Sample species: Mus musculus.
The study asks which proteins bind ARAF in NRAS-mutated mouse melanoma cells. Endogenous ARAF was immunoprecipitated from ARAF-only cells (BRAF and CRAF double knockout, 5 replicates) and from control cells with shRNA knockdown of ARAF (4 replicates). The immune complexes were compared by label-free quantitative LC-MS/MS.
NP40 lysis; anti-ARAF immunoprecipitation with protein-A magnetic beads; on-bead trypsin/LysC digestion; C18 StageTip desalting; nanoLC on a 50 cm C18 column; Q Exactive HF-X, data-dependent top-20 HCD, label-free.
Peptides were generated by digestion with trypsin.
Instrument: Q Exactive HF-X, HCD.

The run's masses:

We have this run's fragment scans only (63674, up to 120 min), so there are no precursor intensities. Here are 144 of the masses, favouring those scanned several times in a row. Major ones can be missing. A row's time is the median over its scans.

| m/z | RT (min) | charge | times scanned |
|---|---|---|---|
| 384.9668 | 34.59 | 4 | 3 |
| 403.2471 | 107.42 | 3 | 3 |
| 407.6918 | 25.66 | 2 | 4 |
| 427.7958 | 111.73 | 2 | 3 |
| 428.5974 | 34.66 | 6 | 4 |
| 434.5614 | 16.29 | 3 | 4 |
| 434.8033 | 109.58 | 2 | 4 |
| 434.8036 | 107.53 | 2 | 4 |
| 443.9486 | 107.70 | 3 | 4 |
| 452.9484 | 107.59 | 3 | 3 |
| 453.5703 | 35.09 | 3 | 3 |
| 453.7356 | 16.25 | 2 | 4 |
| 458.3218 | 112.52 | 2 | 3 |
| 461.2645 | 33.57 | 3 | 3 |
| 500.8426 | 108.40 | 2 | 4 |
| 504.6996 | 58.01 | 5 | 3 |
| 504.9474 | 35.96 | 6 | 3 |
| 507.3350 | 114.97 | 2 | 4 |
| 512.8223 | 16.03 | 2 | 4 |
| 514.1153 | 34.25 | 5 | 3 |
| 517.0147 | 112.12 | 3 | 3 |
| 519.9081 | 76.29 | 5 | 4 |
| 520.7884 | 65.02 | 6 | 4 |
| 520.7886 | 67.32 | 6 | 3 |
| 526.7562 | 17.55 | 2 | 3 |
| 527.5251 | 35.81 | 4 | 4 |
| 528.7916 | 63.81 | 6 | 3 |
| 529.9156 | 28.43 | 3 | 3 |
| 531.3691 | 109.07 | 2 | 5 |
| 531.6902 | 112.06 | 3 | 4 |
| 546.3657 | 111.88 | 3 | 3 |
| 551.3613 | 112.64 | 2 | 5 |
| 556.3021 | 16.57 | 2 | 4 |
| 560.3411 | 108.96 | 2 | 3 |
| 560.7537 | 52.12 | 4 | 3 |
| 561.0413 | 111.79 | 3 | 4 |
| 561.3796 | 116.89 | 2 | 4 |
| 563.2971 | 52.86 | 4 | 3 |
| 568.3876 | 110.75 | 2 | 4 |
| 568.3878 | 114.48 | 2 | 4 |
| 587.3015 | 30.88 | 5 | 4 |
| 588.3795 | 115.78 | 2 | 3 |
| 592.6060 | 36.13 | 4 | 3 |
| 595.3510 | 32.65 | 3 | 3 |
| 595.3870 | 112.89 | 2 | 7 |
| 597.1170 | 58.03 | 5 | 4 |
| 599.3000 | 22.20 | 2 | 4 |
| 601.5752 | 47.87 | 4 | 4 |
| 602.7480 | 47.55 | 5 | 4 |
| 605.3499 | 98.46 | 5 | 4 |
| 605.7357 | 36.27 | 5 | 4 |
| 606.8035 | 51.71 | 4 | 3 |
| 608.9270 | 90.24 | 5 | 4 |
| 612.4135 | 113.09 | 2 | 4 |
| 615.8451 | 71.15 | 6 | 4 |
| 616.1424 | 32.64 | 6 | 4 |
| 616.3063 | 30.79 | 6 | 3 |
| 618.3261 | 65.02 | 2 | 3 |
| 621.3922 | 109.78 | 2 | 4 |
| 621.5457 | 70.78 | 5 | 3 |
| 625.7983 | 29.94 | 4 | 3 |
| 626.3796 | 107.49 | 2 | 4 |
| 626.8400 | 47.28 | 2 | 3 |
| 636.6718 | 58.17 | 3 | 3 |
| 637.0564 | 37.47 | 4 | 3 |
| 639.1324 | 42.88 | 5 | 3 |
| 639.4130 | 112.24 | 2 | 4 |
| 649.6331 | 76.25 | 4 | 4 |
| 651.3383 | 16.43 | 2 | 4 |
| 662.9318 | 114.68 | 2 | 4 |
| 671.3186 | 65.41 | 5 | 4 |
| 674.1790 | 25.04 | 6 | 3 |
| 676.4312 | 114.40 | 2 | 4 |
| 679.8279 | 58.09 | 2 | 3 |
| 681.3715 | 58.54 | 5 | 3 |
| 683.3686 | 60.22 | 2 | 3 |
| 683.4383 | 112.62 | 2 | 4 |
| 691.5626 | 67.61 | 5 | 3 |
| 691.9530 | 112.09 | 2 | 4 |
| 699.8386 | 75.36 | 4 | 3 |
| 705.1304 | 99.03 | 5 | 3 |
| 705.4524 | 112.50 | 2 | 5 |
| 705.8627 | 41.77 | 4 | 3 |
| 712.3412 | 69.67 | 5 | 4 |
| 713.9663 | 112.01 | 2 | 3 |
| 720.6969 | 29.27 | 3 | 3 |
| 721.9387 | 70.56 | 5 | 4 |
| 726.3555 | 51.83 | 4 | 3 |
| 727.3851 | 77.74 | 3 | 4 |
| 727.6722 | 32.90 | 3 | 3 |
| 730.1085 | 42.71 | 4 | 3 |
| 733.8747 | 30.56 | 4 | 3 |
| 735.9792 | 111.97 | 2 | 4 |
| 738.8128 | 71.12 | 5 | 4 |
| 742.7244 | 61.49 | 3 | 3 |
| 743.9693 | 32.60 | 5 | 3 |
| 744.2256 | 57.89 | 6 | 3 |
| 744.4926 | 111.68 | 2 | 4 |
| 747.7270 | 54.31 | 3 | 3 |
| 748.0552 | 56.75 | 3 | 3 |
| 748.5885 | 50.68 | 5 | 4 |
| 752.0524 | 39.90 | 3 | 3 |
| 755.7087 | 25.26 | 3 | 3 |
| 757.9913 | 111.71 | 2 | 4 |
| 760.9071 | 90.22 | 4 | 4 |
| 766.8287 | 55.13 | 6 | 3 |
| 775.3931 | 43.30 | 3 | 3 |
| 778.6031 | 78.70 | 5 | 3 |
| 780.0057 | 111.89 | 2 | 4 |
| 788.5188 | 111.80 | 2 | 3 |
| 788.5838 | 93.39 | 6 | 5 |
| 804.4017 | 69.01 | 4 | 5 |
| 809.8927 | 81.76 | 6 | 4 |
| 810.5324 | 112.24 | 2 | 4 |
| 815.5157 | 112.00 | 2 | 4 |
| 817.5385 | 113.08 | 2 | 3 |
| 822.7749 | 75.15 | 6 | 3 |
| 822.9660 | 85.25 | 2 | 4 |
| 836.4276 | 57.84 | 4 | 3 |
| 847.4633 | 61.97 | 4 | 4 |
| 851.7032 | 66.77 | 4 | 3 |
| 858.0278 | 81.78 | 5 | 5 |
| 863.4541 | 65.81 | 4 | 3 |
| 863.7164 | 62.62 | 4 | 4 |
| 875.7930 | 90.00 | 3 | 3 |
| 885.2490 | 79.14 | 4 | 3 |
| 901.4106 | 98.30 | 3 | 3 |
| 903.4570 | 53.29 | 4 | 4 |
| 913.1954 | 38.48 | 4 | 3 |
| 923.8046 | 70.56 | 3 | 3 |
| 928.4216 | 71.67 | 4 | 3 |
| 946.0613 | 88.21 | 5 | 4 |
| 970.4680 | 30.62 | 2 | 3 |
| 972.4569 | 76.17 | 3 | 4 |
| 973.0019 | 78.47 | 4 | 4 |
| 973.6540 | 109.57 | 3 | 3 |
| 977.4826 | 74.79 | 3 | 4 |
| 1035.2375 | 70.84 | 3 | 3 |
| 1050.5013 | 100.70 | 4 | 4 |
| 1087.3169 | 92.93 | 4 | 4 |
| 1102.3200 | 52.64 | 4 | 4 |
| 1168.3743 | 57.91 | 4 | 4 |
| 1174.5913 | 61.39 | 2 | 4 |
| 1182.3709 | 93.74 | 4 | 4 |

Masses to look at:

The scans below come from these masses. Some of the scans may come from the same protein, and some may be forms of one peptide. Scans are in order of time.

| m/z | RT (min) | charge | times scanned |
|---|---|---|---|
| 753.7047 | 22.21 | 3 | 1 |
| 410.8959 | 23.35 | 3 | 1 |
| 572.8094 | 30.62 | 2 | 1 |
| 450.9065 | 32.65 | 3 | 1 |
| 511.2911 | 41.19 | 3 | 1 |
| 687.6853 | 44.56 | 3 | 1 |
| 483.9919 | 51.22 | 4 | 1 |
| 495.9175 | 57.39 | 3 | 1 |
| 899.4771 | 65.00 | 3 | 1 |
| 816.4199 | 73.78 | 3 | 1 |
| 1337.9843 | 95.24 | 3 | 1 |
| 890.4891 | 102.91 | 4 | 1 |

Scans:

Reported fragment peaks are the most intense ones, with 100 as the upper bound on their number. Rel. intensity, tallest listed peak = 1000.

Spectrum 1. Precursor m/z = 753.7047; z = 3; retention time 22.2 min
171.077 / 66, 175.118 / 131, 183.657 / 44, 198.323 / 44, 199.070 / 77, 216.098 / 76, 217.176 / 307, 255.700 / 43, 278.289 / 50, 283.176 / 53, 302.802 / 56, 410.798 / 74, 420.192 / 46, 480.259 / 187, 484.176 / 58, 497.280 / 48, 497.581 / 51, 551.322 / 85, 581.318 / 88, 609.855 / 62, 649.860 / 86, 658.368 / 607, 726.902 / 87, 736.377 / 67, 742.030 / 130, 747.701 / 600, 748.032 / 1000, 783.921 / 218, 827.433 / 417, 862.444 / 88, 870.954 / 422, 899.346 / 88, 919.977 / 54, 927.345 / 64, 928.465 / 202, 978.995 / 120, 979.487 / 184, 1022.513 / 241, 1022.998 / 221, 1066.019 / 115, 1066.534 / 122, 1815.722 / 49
Top candidate: QSSTDSSGGHPGPRLAGGAQHVR - almost certain, 99%
Source protein: WW domain-containing transcription regulator protein 1 (Wwtr1, Q9EPK5)
Assignments: y1 +R at 175.118 | y12²⁺ at 609.855 | y13²⁺ +P at 658.368 | y14²⁺ +H at 726.902 | y16²⁺ +GG at 783.921 | y17²⁺ +S at 827.433 | y18²⁺ +S at 870.954 | y19²⁺ +D at 928.465 | y20²⁺ +T at 978.995 | y21²⁺ +S at 1022.513 | y22²⁺ +S at 1066.019 | b2 +QS at 216.098 | y13-NH3²⁺ at 649.860 | y18-NH3²⁺ at 862.444 | b2-NH3 at 199.070 | b10-NH3 at 927.345 | parent-H2O³⁺ at 747.701 | parent-NH3³⁺ at 748.032

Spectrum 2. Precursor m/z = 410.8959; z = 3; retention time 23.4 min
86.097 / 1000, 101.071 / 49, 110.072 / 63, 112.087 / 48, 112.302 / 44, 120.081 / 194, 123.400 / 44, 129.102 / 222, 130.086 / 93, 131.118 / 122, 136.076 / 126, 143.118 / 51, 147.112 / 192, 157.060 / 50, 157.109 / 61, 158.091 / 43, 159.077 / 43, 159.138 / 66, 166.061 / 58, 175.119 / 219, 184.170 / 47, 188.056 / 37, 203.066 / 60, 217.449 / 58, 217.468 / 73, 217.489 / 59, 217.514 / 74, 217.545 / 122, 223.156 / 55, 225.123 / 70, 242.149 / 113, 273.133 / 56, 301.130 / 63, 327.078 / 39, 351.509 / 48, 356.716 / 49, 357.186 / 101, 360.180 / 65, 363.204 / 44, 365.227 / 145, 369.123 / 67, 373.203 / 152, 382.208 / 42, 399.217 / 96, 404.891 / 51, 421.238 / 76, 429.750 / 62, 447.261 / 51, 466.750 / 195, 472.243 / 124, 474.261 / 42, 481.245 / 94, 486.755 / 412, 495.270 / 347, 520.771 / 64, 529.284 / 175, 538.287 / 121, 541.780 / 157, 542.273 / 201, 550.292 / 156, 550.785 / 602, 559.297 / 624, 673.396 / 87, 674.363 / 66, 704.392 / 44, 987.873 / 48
Top candidate: IQMERERIR - highly likely, 95%
Source protein: WW domain-containing transcription regulator protein 1 (Wwtr1, Q9EPK5)
Assignments: y1 +R at 175.119 | y5²⁺ at 365.227 | y6²⁺ +E at 429.750 | y7²⁺ +M at 495.270 | y8²⁺ +Q at 559.297 | y8³⁺ at 373.203 | b2 +IQ at 242.149 | b7²⁺ at 472.243 | y1-H2O at 157.109 | y1-NH3 at 158.091 | y5-NH3²⁺ at 356.716 | y6-NH3²⁺ at 421.238 | y7-NH3²⁺ at 486.755 | y8-H2O²⁺ at 550.292 | y8-NH3²⁺ at 550.785 | b2-NH3 at 225.123 | parent-H2O³⁺ at 404.891 | immonium L/I at 86.097 | immonium Q at 101.071 | immonium R-NH3 at 112.087

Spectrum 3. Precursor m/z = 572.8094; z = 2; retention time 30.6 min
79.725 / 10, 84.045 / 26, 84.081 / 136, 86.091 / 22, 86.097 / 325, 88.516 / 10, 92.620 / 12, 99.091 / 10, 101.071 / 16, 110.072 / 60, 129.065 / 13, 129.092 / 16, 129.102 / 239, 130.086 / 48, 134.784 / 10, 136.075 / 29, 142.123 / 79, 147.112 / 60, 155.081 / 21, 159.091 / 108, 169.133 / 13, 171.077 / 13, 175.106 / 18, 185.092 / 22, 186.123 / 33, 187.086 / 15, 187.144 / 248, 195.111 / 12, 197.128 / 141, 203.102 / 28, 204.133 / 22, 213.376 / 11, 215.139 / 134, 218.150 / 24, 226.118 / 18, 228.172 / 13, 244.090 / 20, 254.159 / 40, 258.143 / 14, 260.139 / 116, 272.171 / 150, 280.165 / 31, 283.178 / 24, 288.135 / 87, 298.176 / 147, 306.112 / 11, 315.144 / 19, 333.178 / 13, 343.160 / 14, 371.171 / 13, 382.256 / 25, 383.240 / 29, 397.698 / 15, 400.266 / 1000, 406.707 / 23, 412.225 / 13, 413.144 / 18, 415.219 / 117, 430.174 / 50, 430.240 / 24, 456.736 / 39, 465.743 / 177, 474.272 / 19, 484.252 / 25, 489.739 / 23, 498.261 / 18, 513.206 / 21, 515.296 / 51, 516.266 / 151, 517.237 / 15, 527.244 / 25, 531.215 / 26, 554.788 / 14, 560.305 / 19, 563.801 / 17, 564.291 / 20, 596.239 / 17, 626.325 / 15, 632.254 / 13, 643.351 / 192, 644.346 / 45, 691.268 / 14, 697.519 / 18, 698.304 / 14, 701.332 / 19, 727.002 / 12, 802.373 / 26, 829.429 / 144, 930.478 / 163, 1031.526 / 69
Top candidate: ITTWQDPRK - almost certain, 99%
Source protein: WW domain-containing transcription regulator protein 1 (Wwtr1, Q9EPK5)
Assignments: y1 +K at 147.112 | y3 +PR at 400.266 | y4 +D at 515.296 | y5 +Q at 643.351 | y6 +W at 829.429 | y6²⁺ at 415.219 | y7 +T at 930.478 | y7²⁺ at 465.743 | y8 +T at 1031.526 | y8²⁺ at 516.266 | b2 +IT at 215.139 | y1-H2O at 129.102 | y1-NH3 at 130.086 | y3-H2O at 382.256 | y3-NH3 at 383.240 | y4-NH3 at 498.261 | y5-NH3 at 626.325 | y6-NH3²⁺ at 406.707 | y7-H2O²⁺ at 456.736 | b2-H2O at 197.128 | b3-H2O at 298.176 | b4-H2O at 484.252 | a2 at 187.144 | parent-H2O²⁺ at 563.801 | parent-NH3²⁺ at 564.291 | int(TT-CO) at 175.106 | int(TT-H2O) at 185.092 | int(TT) at 203.102 | int(QD) at 244.090 | int(PR) at 254.159 | int(TW-CO) at 260.139 | int(TW) at 288.135 | int(WQ) at 315.144 | int(WQD) at 430.174 | int(TTWQ) at 517.237 | int(TWQD) at 531.215 | immonium Q-NH3 at 84.045 | immonium K-NH3 at 84.081 | immonium L/I at 86.097 | immonium Q at 101.071 | immonium W at 159.091

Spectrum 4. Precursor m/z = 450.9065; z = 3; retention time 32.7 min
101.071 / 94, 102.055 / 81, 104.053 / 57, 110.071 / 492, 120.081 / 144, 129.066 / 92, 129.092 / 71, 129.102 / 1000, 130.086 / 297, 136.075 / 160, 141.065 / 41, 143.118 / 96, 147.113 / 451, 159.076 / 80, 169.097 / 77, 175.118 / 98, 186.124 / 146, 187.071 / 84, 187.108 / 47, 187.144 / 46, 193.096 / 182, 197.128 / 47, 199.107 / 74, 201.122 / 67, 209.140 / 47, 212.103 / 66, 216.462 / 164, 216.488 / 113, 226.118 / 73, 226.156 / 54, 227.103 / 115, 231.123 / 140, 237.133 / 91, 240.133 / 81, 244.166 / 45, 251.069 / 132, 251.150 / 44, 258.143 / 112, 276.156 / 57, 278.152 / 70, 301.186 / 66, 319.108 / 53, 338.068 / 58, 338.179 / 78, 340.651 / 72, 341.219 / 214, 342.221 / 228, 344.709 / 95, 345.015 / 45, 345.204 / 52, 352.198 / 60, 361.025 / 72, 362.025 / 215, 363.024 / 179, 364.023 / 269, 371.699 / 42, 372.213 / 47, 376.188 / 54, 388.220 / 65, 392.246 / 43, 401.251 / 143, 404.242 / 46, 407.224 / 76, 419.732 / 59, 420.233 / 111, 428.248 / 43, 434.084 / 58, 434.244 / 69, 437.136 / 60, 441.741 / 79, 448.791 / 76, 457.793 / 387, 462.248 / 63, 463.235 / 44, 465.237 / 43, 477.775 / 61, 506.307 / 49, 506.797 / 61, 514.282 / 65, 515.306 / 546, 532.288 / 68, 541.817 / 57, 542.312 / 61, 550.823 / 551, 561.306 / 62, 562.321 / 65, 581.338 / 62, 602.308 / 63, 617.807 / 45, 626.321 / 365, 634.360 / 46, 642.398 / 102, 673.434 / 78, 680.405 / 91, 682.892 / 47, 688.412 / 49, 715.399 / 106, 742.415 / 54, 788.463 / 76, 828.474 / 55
Top candidate: VC[Trioxidation]ADLIRGAKEK - highly likely, 90%
Source protein: Small ribosomal subunit protein uS10 (Rps20, P60867)
Assignments: y1 +K at 147.113 | y2 +E at 276.156 | y6 at 688.412 | y6²⁺ at 344.709 | y7²⁺ +I at 401.251 | y8²⁺ +L at 457.793 | y9²⁺ +D at 515.306 | y10²⁺ +A at 550.823 | y11²⁺ +C[Trioxidation] at 626.321 | b2 +VC[Trioxidation] at 251.069 | b4 +AD at 437.136 | y1-H2O at 129.102 | y1-NH3 at 130.086 | y2-H2O at 258.143 | y7-H2O²⁺ at 392.246 | y8-H2O²⁺ at 448.791 | y9-H2O²⁺ at 506.307 | y9-NH3²⁺ at 506.797 | y10-H2O²⁺ at 541.817 | y10-NH3²⁺ at 542.312 | y11-NH3²⁺ at 617.807 | immonium E at 102.055

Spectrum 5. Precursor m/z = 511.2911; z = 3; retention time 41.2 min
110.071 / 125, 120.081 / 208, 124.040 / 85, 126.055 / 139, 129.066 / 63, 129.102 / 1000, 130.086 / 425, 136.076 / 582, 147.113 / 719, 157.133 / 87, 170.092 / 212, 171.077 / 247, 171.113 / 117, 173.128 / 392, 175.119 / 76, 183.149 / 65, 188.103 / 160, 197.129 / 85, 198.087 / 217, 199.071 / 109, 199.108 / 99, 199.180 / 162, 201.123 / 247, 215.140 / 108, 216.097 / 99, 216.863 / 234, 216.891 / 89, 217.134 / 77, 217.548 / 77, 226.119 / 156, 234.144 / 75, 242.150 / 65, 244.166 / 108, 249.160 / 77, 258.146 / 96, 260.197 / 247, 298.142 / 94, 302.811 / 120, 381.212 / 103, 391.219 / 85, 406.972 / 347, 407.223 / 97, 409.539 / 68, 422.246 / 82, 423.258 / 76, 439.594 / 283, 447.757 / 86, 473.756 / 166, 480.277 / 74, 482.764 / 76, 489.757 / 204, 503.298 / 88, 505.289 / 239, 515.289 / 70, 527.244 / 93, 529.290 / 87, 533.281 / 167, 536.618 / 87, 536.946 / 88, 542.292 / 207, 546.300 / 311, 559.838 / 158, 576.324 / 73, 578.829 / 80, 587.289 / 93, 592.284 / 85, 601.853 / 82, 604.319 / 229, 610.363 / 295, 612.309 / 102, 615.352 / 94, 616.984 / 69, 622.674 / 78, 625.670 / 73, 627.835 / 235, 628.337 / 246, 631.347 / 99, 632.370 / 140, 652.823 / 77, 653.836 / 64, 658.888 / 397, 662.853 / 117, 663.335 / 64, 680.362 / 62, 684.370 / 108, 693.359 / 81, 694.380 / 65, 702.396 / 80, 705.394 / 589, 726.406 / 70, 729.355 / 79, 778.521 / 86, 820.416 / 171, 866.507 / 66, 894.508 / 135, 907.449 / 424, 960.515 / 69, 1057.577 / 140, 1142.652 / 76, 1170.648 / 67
Top candidate: QSPTLQRNALYIK - almost certain, 99%
Source protein: Ubiquitin carboxyl-terminal hydrolase 14 (Usp14, Q9JMA1)
Assignments: y1 +K at 147.113 | y2 +I at 260.197 | y3 +Y at 423.258 | y8²⁺ at 503.298 | y9²⁺ +L at 559.838 | y10²⁺ +T at 610.363 | y11²⁺ +P at 658.888 | y11³⁺ at 439.594 | y12²⁺ +S at 702.396 | b2 +QS at 216.097 | y1-H2O at 129.102 | y1-NH3 at 130.086 | y10-NH3²⁺ at 601.853 | b2-H2O at 198.087 | b2-NH3 at 199.071 | b9-H2O²⁺ at 489.757 | b10-H2O²⁺ at 546.300 | b11-H2O²⁺ at 627.835 | b12-H2O²⁺ at 684.370 | a2 at 188.103 | parent-H2O³⁺ at 505.289 | immonium Y at 136.076 | b11-H2O²⁺ iso1 at 628.337
Likely also present: ISDPQVFSK [z=2] - b2 at 201.123 | y2 at 234.144 | y3 at 381.212 | y6 at 705.394 | y7 at 820.416 | y8 at 907.449

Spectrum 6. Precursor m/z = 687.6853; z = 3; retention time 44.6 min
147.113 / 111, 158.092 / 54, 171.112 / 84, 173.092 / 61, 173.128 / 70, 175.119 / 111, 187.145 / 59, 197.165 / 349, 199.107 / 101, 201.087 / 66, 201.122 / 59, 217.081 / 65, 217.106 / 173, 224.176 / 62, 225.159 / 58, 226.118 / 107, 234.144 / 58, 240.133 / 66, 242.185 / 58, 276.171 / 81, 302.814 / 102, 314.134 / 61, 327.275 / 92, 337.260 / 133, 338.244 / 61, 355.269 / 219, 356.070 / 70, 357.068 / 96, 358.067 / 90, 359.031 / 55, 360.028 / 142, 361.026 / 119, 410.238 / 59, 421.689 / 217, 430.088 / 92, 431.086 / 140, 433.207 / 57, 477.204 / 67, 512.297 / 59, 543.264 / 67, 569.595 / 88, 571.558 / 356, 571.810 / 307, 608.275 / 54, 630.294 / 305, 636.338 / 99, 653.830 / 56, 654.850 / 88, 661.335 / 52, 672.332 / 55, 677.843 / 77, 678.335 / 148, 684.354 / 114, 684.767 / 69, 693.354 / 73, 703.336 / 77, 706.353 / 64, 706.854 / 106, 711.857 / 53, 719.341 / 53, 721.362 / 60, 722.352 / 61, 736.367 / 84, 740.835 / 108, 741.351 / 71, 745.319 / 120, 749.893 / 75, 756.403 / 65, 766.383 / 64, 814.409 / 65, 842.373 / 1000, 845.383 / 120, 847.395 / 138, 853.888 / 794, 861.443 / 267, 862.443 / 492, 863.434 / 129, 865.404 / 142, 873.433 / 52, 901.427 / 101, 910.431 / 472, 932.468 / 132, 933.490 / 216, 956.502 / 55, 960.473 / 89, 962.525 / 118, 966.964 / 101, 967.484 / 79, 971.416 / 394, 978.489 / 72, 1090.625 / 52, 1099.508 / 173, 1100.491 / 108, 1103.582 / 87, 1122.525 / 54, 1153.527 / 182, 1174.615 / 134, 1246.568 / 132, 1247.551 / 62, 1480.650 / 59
Top candidate: KILPESFFKEPDSGSHSR - almost certain, 99%
Source protein: WW domain-containing transcription regulator protein 1 (Wwtr1, Q9EPK5)
Assignments: y1 +R at 175.119 | y5 at 543.264 | y6 +S at 630.294 | y7 +D at 745.319 | y8 +P at 842.373 | y8²⁺ at 421.689 | y9 +E at 971.416 | y10 +K at 1099.508 | y11 +F at 1246.568 | y13²⁺ +SF at 740.835 | y15²⁺ +PE at 853.888 | y15³⁺ at 569.595 | y16²⁺ +L at 910.431 | y17²⁺ +I at 966.964 | b2 +KI at 242.185 | b3 +L at 355.269 | b8 at 962.525 | b9 +K at 1090.625 | y1-NH3 at 158.092 | y9-H2O²⁺ at 477.204 | y15-NH3²⁺ at 845.383 | y16-H2O²⁺ at 901.427 | b2-H2O at 224.176 | b2-NH3 at 225.159 | b3-H2O at 337.260 | b3-NH3 at 338.244 | a3 at 327.275 | int(ES) at 217.081 | int(FK) at 276.171 | int(PES) at 314.134 | int(PESFFK) at 736.367

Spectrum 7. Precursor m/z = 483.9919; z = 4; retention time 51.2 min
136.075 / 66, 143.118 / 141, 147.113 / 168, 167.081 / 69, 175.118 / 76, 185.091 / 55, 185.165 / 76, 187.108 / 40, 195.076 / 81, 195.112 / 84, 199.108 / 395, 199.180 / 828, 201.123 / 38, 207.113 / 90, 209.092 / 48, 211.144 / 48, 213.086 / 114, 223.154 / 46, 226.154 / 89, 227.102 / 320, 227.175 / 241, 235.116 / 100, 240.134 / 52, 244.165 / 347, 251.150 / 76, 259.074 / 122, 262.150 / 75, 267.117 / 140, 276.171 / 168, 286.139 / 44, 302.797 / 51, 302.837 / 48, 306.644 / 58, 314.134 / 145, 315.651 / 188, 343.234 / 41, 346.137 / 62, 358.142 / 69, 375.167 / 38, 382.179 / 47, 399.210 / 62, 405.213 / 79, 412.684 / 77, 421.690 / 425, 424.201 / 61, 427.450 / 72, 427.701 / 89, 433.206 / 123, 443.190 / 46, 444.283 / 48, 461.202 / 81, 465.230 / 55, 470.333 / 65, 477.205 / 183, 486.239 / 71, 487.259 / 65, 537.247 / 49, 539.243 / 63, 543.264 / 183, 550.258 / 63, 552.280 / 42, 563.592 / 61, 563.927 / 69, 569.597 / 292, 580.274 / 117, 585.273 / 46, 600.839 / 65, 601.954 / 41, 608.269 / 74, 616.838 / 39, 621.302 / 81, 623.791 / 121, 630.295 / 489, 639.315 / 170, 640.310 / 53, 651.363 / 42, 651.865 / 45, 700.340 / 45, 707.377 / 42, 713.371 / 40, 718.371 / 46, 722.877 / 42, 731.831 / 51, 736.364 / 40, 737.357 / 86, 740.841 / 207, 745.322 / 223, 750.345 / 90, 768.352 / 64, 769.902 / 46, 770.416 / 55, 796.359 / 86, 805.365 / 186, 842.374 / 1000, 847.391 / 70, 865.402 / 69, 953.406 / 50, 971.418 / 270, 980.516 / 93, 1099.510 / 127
Compared with scan 6, this peptide measures about 128.10 Da lighter. The peaks in common include that scan's y6, y7, y8, y8²⁺, y9, y10, y13²⁺ and y15³⁺. Moved by the same mass: scan 6's b3 to 227.175 (b2 here).
Top candidate: ILPESFFKEPDSGSHSR - almost certain, 99%
Source protein: WW domain-containing transcription regulator protein 1 (Wwtr1, Q9EPK5)
Assignments: y1 +R at 175.118 | y2 +S at 262.150 | y3 +H at 399.210 | y4 +S at 486.239 | y5 +G at 543.264 | y6 +S at 630.295 | y6²⁺ at 315.651 | y7 +D at 745.322 | y8 +P at 842.374 | y8²⁺ at 421.690 | y9 +E at 971.418 | y10 +K at 1099.510 | y10²⁺ at 550.258 | y11²⁺ +F at 623.791 | y13²⁺ +SF at 740.841 | y14²⁺ +E at 805.365 | y14³⁺ at 537.247 | y15³⁺ +P at 569.597 | y15⁴⁺ at 427.450 | b2 +IL at 227.175 | y3-NH3 at 382.179 | y6-H2O²⁺ at 306.644 | y8-H2O²⁺ at 412.684 | y9-H2O at 953.406 | y9-H2O²⁺ at 477.205 | y13-H2O²⁺ at 731.831 | y14-H2O²⁺ at 796.359 | a2 at 199.180 | int(PD-CO) at 185.091 | int(PE-CO) at 199.108 | int(PE-H2O) at 209.092 | int(LP) at 211.144 | int(PD) at 213.086 | int(PE) at 227.102 | int(FK) at 276.171 | int(PES) at 314.134 | int(FKE) at 405.213 | int(PESF) at 461.202 | int(FFKE) at 552.280 | int(PESFF) at 608.269 | int(PESFFK) at 736.364 | y15⁴⁺ iso1 at 427.701

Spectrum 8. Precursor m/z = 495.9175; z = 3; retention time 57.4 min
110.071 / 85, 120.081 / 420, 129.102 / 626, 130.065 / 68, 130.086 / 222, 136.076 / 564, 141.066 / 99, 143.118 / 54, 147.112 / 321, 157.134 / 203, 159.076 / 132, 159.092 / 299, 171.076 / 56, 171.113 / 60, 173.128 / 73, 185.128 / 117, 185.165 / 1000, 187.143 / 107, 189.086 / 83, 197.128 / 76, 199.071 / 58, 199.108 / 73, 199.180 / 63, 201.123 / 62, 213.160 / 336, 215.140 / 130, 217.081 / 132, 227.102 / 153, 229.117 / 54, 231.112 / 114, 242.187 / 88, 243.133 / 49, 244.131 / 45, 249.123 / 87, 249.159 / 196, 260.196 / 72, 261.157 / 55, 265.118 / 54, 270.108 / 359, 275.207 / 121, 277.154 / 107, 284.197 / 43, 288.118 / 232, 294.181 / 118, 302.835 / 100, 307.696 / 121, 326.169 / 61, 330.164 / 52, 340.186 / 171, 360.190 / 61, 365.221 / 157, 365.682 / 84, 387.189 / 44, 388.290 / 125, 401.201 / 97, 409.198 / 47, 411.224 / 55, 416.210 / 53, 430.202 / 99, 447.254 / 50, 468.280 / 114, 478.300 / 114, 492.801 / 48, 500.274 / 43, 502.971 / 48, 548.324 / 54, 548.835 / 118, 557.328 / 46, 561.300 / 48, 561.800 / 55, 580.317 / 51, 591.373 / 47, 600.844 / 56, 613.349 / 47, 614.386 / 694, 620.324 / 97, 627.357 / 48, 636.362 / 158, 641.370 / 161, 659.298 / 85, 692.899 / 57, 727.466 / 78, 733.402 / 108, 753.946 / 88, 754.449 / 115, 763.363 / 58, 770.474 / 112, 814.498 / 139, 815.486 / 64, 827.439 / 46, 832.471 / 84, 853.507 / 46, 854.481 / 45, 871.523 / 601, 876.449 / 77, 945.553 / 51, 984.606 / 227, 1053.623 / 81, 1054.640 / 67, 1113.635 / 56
Top candidate: ASKENEWYLAFK - almost certain, 99%
Source protein: DNA mismatch repair protein Msh2 (Msh2, P43247)
Assignments: y1 +K at 147.112 | y2 +F at 294.181 | y3 +A at 365.221 | y4 +L at 478.300 | y5 +Y at 641.370 | y6 +W at 827.439 | b2 +AS at 159.076 | b4 +KE at 416.210 | b6 +NE at 659.298 | y1-H2O at 129.102 | y1-NH3 at 130.086 | y2-NH3 at 277.154 | b2-H2O at 141.066 | immonium F at 120.081 | immonium Y at 136.076 | immonium W at 159.092
Likely also present: YLYTLVITDKEK [z=3] - y5 at 620.324 | y6 at 733.402 | y7 at 832.471 | y8 at 945.553

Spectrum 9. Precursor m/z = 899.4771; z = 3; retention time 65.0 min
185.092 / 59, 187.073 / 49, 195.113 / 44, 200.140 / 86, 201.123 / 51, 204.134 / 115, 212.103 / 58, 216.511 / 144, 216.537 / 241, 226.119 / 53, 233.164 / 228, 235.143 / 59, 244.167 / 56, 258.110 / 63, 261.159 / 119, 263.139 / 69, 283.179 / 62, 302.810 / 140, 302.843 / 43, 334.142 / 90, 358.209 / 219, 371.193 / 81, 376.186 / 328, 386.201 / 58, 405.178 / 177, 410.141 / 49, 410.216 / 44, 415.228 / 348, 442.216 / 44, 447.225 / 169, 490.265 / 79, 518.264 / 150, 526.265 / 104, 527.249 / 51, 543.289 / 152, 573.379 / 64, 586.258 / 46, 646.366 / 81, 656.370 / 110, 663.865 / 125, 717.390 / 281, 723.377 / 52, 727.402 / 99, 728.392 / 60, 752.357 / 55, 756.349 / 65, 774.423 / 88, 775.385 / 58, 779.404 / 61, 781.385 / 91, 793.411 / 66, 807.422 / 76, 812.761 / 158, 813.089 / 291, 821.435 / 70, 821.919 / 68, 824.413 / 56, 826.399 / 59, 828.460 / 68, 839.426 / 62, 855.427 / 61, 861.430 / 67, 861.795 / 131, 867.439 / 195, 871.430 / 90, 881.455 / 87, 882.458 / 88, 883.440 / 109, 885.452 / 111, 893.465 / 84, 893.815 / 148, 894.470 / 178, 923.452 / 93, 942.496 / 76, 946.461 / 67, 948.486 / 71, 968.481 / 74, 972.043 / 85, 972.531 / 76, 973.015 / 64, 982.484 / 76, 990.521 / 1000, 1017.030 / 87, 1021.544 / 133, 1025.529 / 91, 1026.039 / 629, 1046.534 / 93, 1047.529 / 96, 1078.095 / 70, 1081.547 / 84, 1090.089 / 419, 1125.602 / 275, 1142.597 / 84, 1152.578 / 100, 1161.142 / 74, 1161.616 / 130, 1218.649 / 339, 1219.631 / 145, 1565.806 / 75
Top candidate: IFDAAKAPIQWEERNVTAIQGPGGK - almost certain, 99%
Source protein: Isocitrate dehydrogenase [NAD] subunit alpha, mitochondrial (Idh3a, Q9D6R2)
Assignments: y2 +GK at 204.134 | y4 +PG at 358.209 | y5 +G at 415.228 | y6 +Q at 543.289 | y7 +I at 656.370 | y8 +A at 727.402 | y9 +T at 828.460 | y13²⁺ at 663.865 | y14²⁺ +E at 728.392 | y15²⁺ +W at 821.435 | y18²⁺ +PIQ at 990.521 | y19²⁺ +A at 1026.039 | y20²⁺ +K at 1090.089 | y21²⁺ +A at 1125.602 | y22²⁺ +A at 1161.142 | y22³⁺ at 774.423 | y23³⁺ +D at 812.761 | b2 +IF at 261.159 | b3 +D at 376.186 | b4 +A at 447.225 | b5 +A at 518.264 | b6 +K at 646.366 | b7 +A at 717.390 | b15²⁺ at 885.452 | b22²⁺ at 1218.649 | y6-NH3 at 526.265 | y19-H2O²⁺ at 1017.030 | b21-NH3²⁺ at 1161.616 | a2 at 233.164 | a5 at 490.265 | parent-H2O³⁺ at 893.465 | parent-NH3³⁺ at 893.815 | int(DA) at 187.073 | int(AK) at 200.140 | int(VT) at 201.123 | int(GPG) at 212.103 | int(DAA) at 258.110 | int(FDA) at 334.142 | int(DAAK) at 386.201 | int(FDAA) at 405.178 | y23³⁺ iso1 at 813.089

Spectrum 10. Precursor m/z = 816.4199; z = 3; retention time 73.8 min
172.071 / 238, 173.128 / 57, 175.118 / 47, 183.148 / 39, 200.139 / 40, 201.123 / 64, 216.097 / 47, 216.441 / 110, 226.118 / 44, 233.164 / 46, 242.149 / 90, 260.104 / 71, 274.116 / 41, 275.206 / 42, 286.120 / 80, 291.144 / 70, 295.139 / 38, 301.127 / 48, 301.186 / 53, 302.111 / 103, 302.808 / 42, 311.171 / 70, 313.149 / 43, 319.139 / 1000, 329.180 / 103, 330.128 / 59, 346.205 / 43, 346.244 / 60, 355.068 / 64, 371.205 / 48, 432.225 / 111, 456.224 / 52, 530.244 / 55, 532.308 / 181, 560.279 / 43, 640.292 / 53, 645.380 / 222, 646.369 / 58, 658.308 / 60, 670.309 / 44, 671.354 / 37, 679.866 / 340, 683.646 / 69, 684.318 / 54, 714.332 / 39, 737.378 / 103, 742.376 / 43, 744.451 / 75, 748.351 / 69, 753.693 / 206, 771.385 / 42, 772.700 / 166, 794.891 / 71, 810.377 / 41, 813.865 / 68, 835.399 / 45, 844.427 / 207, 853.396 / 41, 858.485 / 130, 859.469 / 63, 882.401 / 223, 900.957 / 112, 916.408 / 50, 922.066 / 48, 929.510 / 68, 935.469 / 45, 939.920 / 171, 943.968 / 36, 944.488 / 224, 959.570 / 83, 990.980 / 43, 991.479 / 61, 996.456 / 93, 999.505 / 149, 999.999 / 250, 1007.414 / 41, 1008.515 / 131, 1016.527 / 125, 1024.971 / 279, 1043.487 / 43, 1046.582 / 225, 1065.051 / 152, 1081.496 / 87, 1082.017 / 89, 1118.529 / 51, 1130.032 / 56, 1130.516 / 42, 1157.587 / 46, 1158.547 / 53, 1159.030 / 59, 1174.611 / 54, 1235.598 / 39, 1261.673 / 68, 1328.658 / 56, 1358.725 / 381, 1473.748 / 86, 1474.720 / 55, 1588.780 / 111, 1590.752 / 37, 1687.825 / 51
Top candidate: FLGNQVLSYGQNLSFSFRVDR - about even, 60%; or another sequence or form - about even, 40%
Source protein: Laminin subunit gamma-1 (Lamc1, P02468), if the peptide is right
Assignments: y1 +R at 175.118 | y13 at 1588.780 | y13²⁺ at 794.891 | y16²⁺ +VLS at 944.488 | y17²⁺ +Q at 1008.515 | b4 at 432.225 | b5 +Q at 560.279 | b8 +VLS at 859.469 | y3-H2O at 371.205 | y16-H2O²⁺ at 935.469 | y17-H2O²⁺ at 999.505 | y17-NH3²⁺ at 999.999 | a2 at 233.164

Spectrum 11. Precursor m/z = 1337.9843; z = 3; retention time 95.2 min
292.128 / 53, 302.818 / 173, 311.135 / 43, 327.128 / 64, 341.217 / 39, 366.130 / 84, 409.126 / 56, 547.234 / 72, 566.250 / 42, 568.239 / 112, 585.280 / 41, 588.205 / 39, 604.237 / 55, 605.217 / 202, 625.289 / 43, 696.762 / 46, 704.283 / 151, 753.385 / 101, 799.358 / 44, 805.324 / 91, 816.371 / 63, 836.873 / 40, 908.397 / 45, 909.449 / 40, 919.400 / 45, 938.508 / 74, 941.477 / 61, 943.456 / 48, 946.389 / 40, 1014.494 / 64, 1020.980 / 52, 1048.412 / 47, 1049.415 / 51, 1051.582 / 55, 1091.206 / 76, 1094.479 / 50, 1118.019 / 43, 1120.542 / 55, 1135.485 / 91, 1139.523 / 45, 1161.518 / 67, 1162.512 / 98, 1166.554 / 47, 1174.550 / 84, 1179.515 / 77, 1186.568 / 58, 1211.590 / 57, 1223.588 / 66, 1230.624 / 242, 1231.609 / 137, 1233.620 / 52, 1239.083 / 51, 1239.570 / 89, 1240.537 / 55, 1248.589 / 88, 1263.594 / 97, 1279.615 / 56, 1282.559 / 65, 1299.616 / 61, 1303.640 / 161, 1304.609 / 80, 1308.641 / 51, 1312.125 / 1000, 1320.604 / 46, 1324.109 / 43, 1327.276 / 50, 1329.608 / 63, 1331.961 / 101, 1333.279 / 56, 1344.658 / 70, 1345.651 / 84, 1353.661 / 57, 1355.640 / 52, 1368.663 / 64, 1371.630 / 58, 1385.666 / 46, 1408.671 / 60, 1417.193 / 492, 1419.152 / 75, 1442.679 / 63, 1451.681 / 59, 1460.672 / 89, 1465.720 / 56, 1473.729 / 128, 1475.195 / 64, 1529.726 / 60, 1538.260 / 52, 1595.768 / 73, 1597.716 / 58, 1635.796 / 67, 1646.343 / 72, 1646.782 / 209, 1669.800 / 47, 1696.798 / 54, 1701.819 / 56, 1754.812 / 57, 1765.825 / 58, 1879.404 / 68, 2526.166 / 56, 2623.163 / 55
Top candidate: QQSYDVTDELPLPPGWEMTFTATGQRYFLNHIEK - highly likely, 90%
Source protein: WW domain-containing transcription regulator protein 1 (Wwtr1, Q9EPK5)
Assignments: y12²⁺ at 753.385 | y19²⁺ at 1186.568 | y21 +PG at 2526.166 | y21²⁺ at 1263.594 | y22²⁺ +P at 1312.125 | y23²⁺ +L at 1368.663 | y24²⁺ +P at 1417.193 | y25²⁺ +L at 1473.729 | y26²⁺ +E at 1538.260 | y27²⁺ +D at 1595.768 | y31³⁺ at 1223.588 | b10 at 1179.515 | b26²⁺ at 1475.195 | y22-NH3²⁺ at 1303.640 | y24-NH3²⁺ at 1408.671 | y26-NH3²⁺ at 1529.726 | b3-NH3 at 327.128 | b5-H2O at 604.237 | b5-NH3 at 605.217 | b6-NH3 at 704.283 | b7-NH3 at 805.324 | b9-H2O at 1048.412 | b9-NH3 at 1049.415 | b12-H2O at 1371.630 | parent-H2O³⁺ at 1331.961 | int(YF) at 311.135

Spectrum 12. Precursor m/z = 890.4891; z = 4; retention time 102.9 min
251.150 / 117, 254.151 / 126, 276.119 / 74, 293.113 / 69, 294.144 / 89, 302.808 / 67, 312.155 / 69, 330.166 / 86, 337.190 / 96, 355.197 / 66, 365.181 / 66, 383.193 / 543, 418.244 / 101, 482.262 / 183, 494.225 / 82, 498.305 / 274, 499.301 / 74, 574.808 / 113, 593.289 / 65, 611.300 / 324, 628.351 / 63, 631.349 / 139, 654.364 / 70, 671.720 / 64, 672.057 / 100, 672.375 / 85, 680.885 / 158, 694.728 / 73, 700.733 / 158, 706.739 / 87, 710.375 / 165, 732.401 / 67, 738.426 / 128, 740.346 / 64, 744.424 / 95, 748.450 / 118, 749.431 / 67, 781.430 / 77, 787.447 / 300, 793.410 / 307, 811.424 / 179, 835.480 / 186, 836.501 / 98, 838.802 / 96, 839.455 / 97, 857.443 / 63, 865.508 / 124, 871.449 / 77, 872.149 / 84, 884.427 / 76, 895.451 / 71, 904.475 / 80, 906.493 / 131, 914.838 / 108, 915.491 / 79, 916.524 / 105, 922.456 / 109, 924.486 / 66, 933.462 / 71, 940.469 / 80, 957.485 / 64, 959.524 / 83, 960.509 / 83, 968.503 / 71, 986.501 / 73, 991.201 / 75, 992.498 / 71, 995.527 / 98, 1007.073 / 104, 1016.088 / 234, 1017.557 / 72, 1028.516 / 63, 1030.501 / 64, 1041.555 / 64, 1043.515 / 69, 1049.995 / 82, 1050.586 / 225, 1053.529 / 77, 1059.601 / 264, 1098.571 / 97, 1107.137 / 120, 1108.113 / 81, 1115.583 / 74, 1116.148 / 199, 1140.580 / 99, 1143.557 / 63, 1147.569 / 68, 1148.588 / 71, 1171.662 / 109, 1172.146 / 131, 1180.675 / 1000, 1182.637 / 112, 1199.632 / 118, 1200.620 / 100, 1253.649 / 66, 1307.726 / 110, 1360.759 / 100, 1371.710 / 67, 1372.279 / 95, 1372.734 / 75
Top candidate: RLIDLHSPSEIVKQITSISIEPGVEVEVTIADA - highly likely, 90%
Source protein: Small ribosomal subunit protein uS10 (Rps20, P60867)
Assignments: y3 +ADA at 276.119 | y12 at 1199.632 | b4 at 498.305 | b6 +LH at 748.450 | b7 +S at 835.480 | b7²⁺ at 418.244 | b10²⁺ +PSE at 574.808 | b11²⁺ +I at 631.349 | b12 +V at 1360.759 | b12²⁺ at 680.885 | b15²⁺ +KQI at 865.508 | b18²⁺ +TSI at 1016.088 | b19²⁺ +S at 1059.601 | b19³⁺ at 706.739 | b20²⁺ +I at 1116.148 | b20³⁺ at 744.424 | b21²⁺ +E at 1180.675 | b21³⁺ at 787.447 | b23³⁺ +PG at 838.802 | b25³⁺ +VE at 914.838 | b12-NH3²⁺ at 672.375 | b18-H2O²⁺ at 1007.073 | b19-H2O²⁺ at 1050.586 | b20-H2O²⁺ at 1107.137 | b21-H2O²⁺ at 1171.662 | b21-NH3²⁺ at 1172.146 | int(LH) at 251.150 | int(PGV) at 254.151 | int(SEI-H2O) at 312.155 | int(SEI) at 330.166 | int(EPGV) at 383.193 | int(PGVEV) at 482.262

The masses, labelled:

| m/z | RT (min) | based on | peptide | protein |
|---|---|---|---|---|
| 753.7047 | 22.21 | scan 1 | QSSTDSSGGHPGPRLAGGAQHVR | Wwtr1 |
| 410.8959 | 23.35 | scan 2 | IQMERERIR | Wwtr1 |
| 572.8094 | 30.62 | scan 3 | ITTWQDPRK | Wwtr1 |
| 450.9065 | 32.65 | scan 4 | VC[Trioxidation]ADLIRGAKEK | Rps20 |
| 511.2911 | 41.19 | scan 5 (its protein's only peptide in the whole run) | QSPTLQRNALYIK | Usp14 (rests on one peptide) |
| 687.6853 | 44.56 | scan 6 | KILPESFFKEPDSGSHSR | Wwtr1 |
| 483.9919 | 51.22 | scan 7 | ILPESFFKEPDSGSHSR | Wwtr1 |
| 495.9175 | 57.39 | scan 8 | ASKENEWYLAFK | Msh2 |
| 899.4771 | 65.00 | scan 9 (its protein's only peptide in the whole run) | IFDAAKAPIQWEERNVTAIQGPGGK | Idh3a (rests on one peptide) |
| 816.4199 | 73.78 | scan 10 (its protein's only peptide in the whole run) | FLGNQVLSYGQNLSFSFRVDR (uncertain) | Lamc1, if the peptide is right (rests on one peptide) |
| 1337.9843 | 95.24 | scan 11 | QQSYDVTDELPLPPGWEMTFTATGQRYFLNHIEK | Wwtr1 |
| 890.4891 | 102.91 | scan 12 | RLIDLHSPSEIVKQITSISIEPGVEVEVTIADA | Rps20 |

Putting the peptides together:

- Scans 1, 2, 3, 6, 7 and 11: 6 peptides of WW domain-containing transcription regulator protein 1 (Wwtr1, Q9EPK5). These scans cover residues 46-86, 115-157 and 239-247 of its 395 residues.
- Scans 4 and 12: 2 peptides of Small ribosomal subunit protein uS10 (Rps20, P60867). These scans cover residues 35-46 and 87-119 of its 119 residues.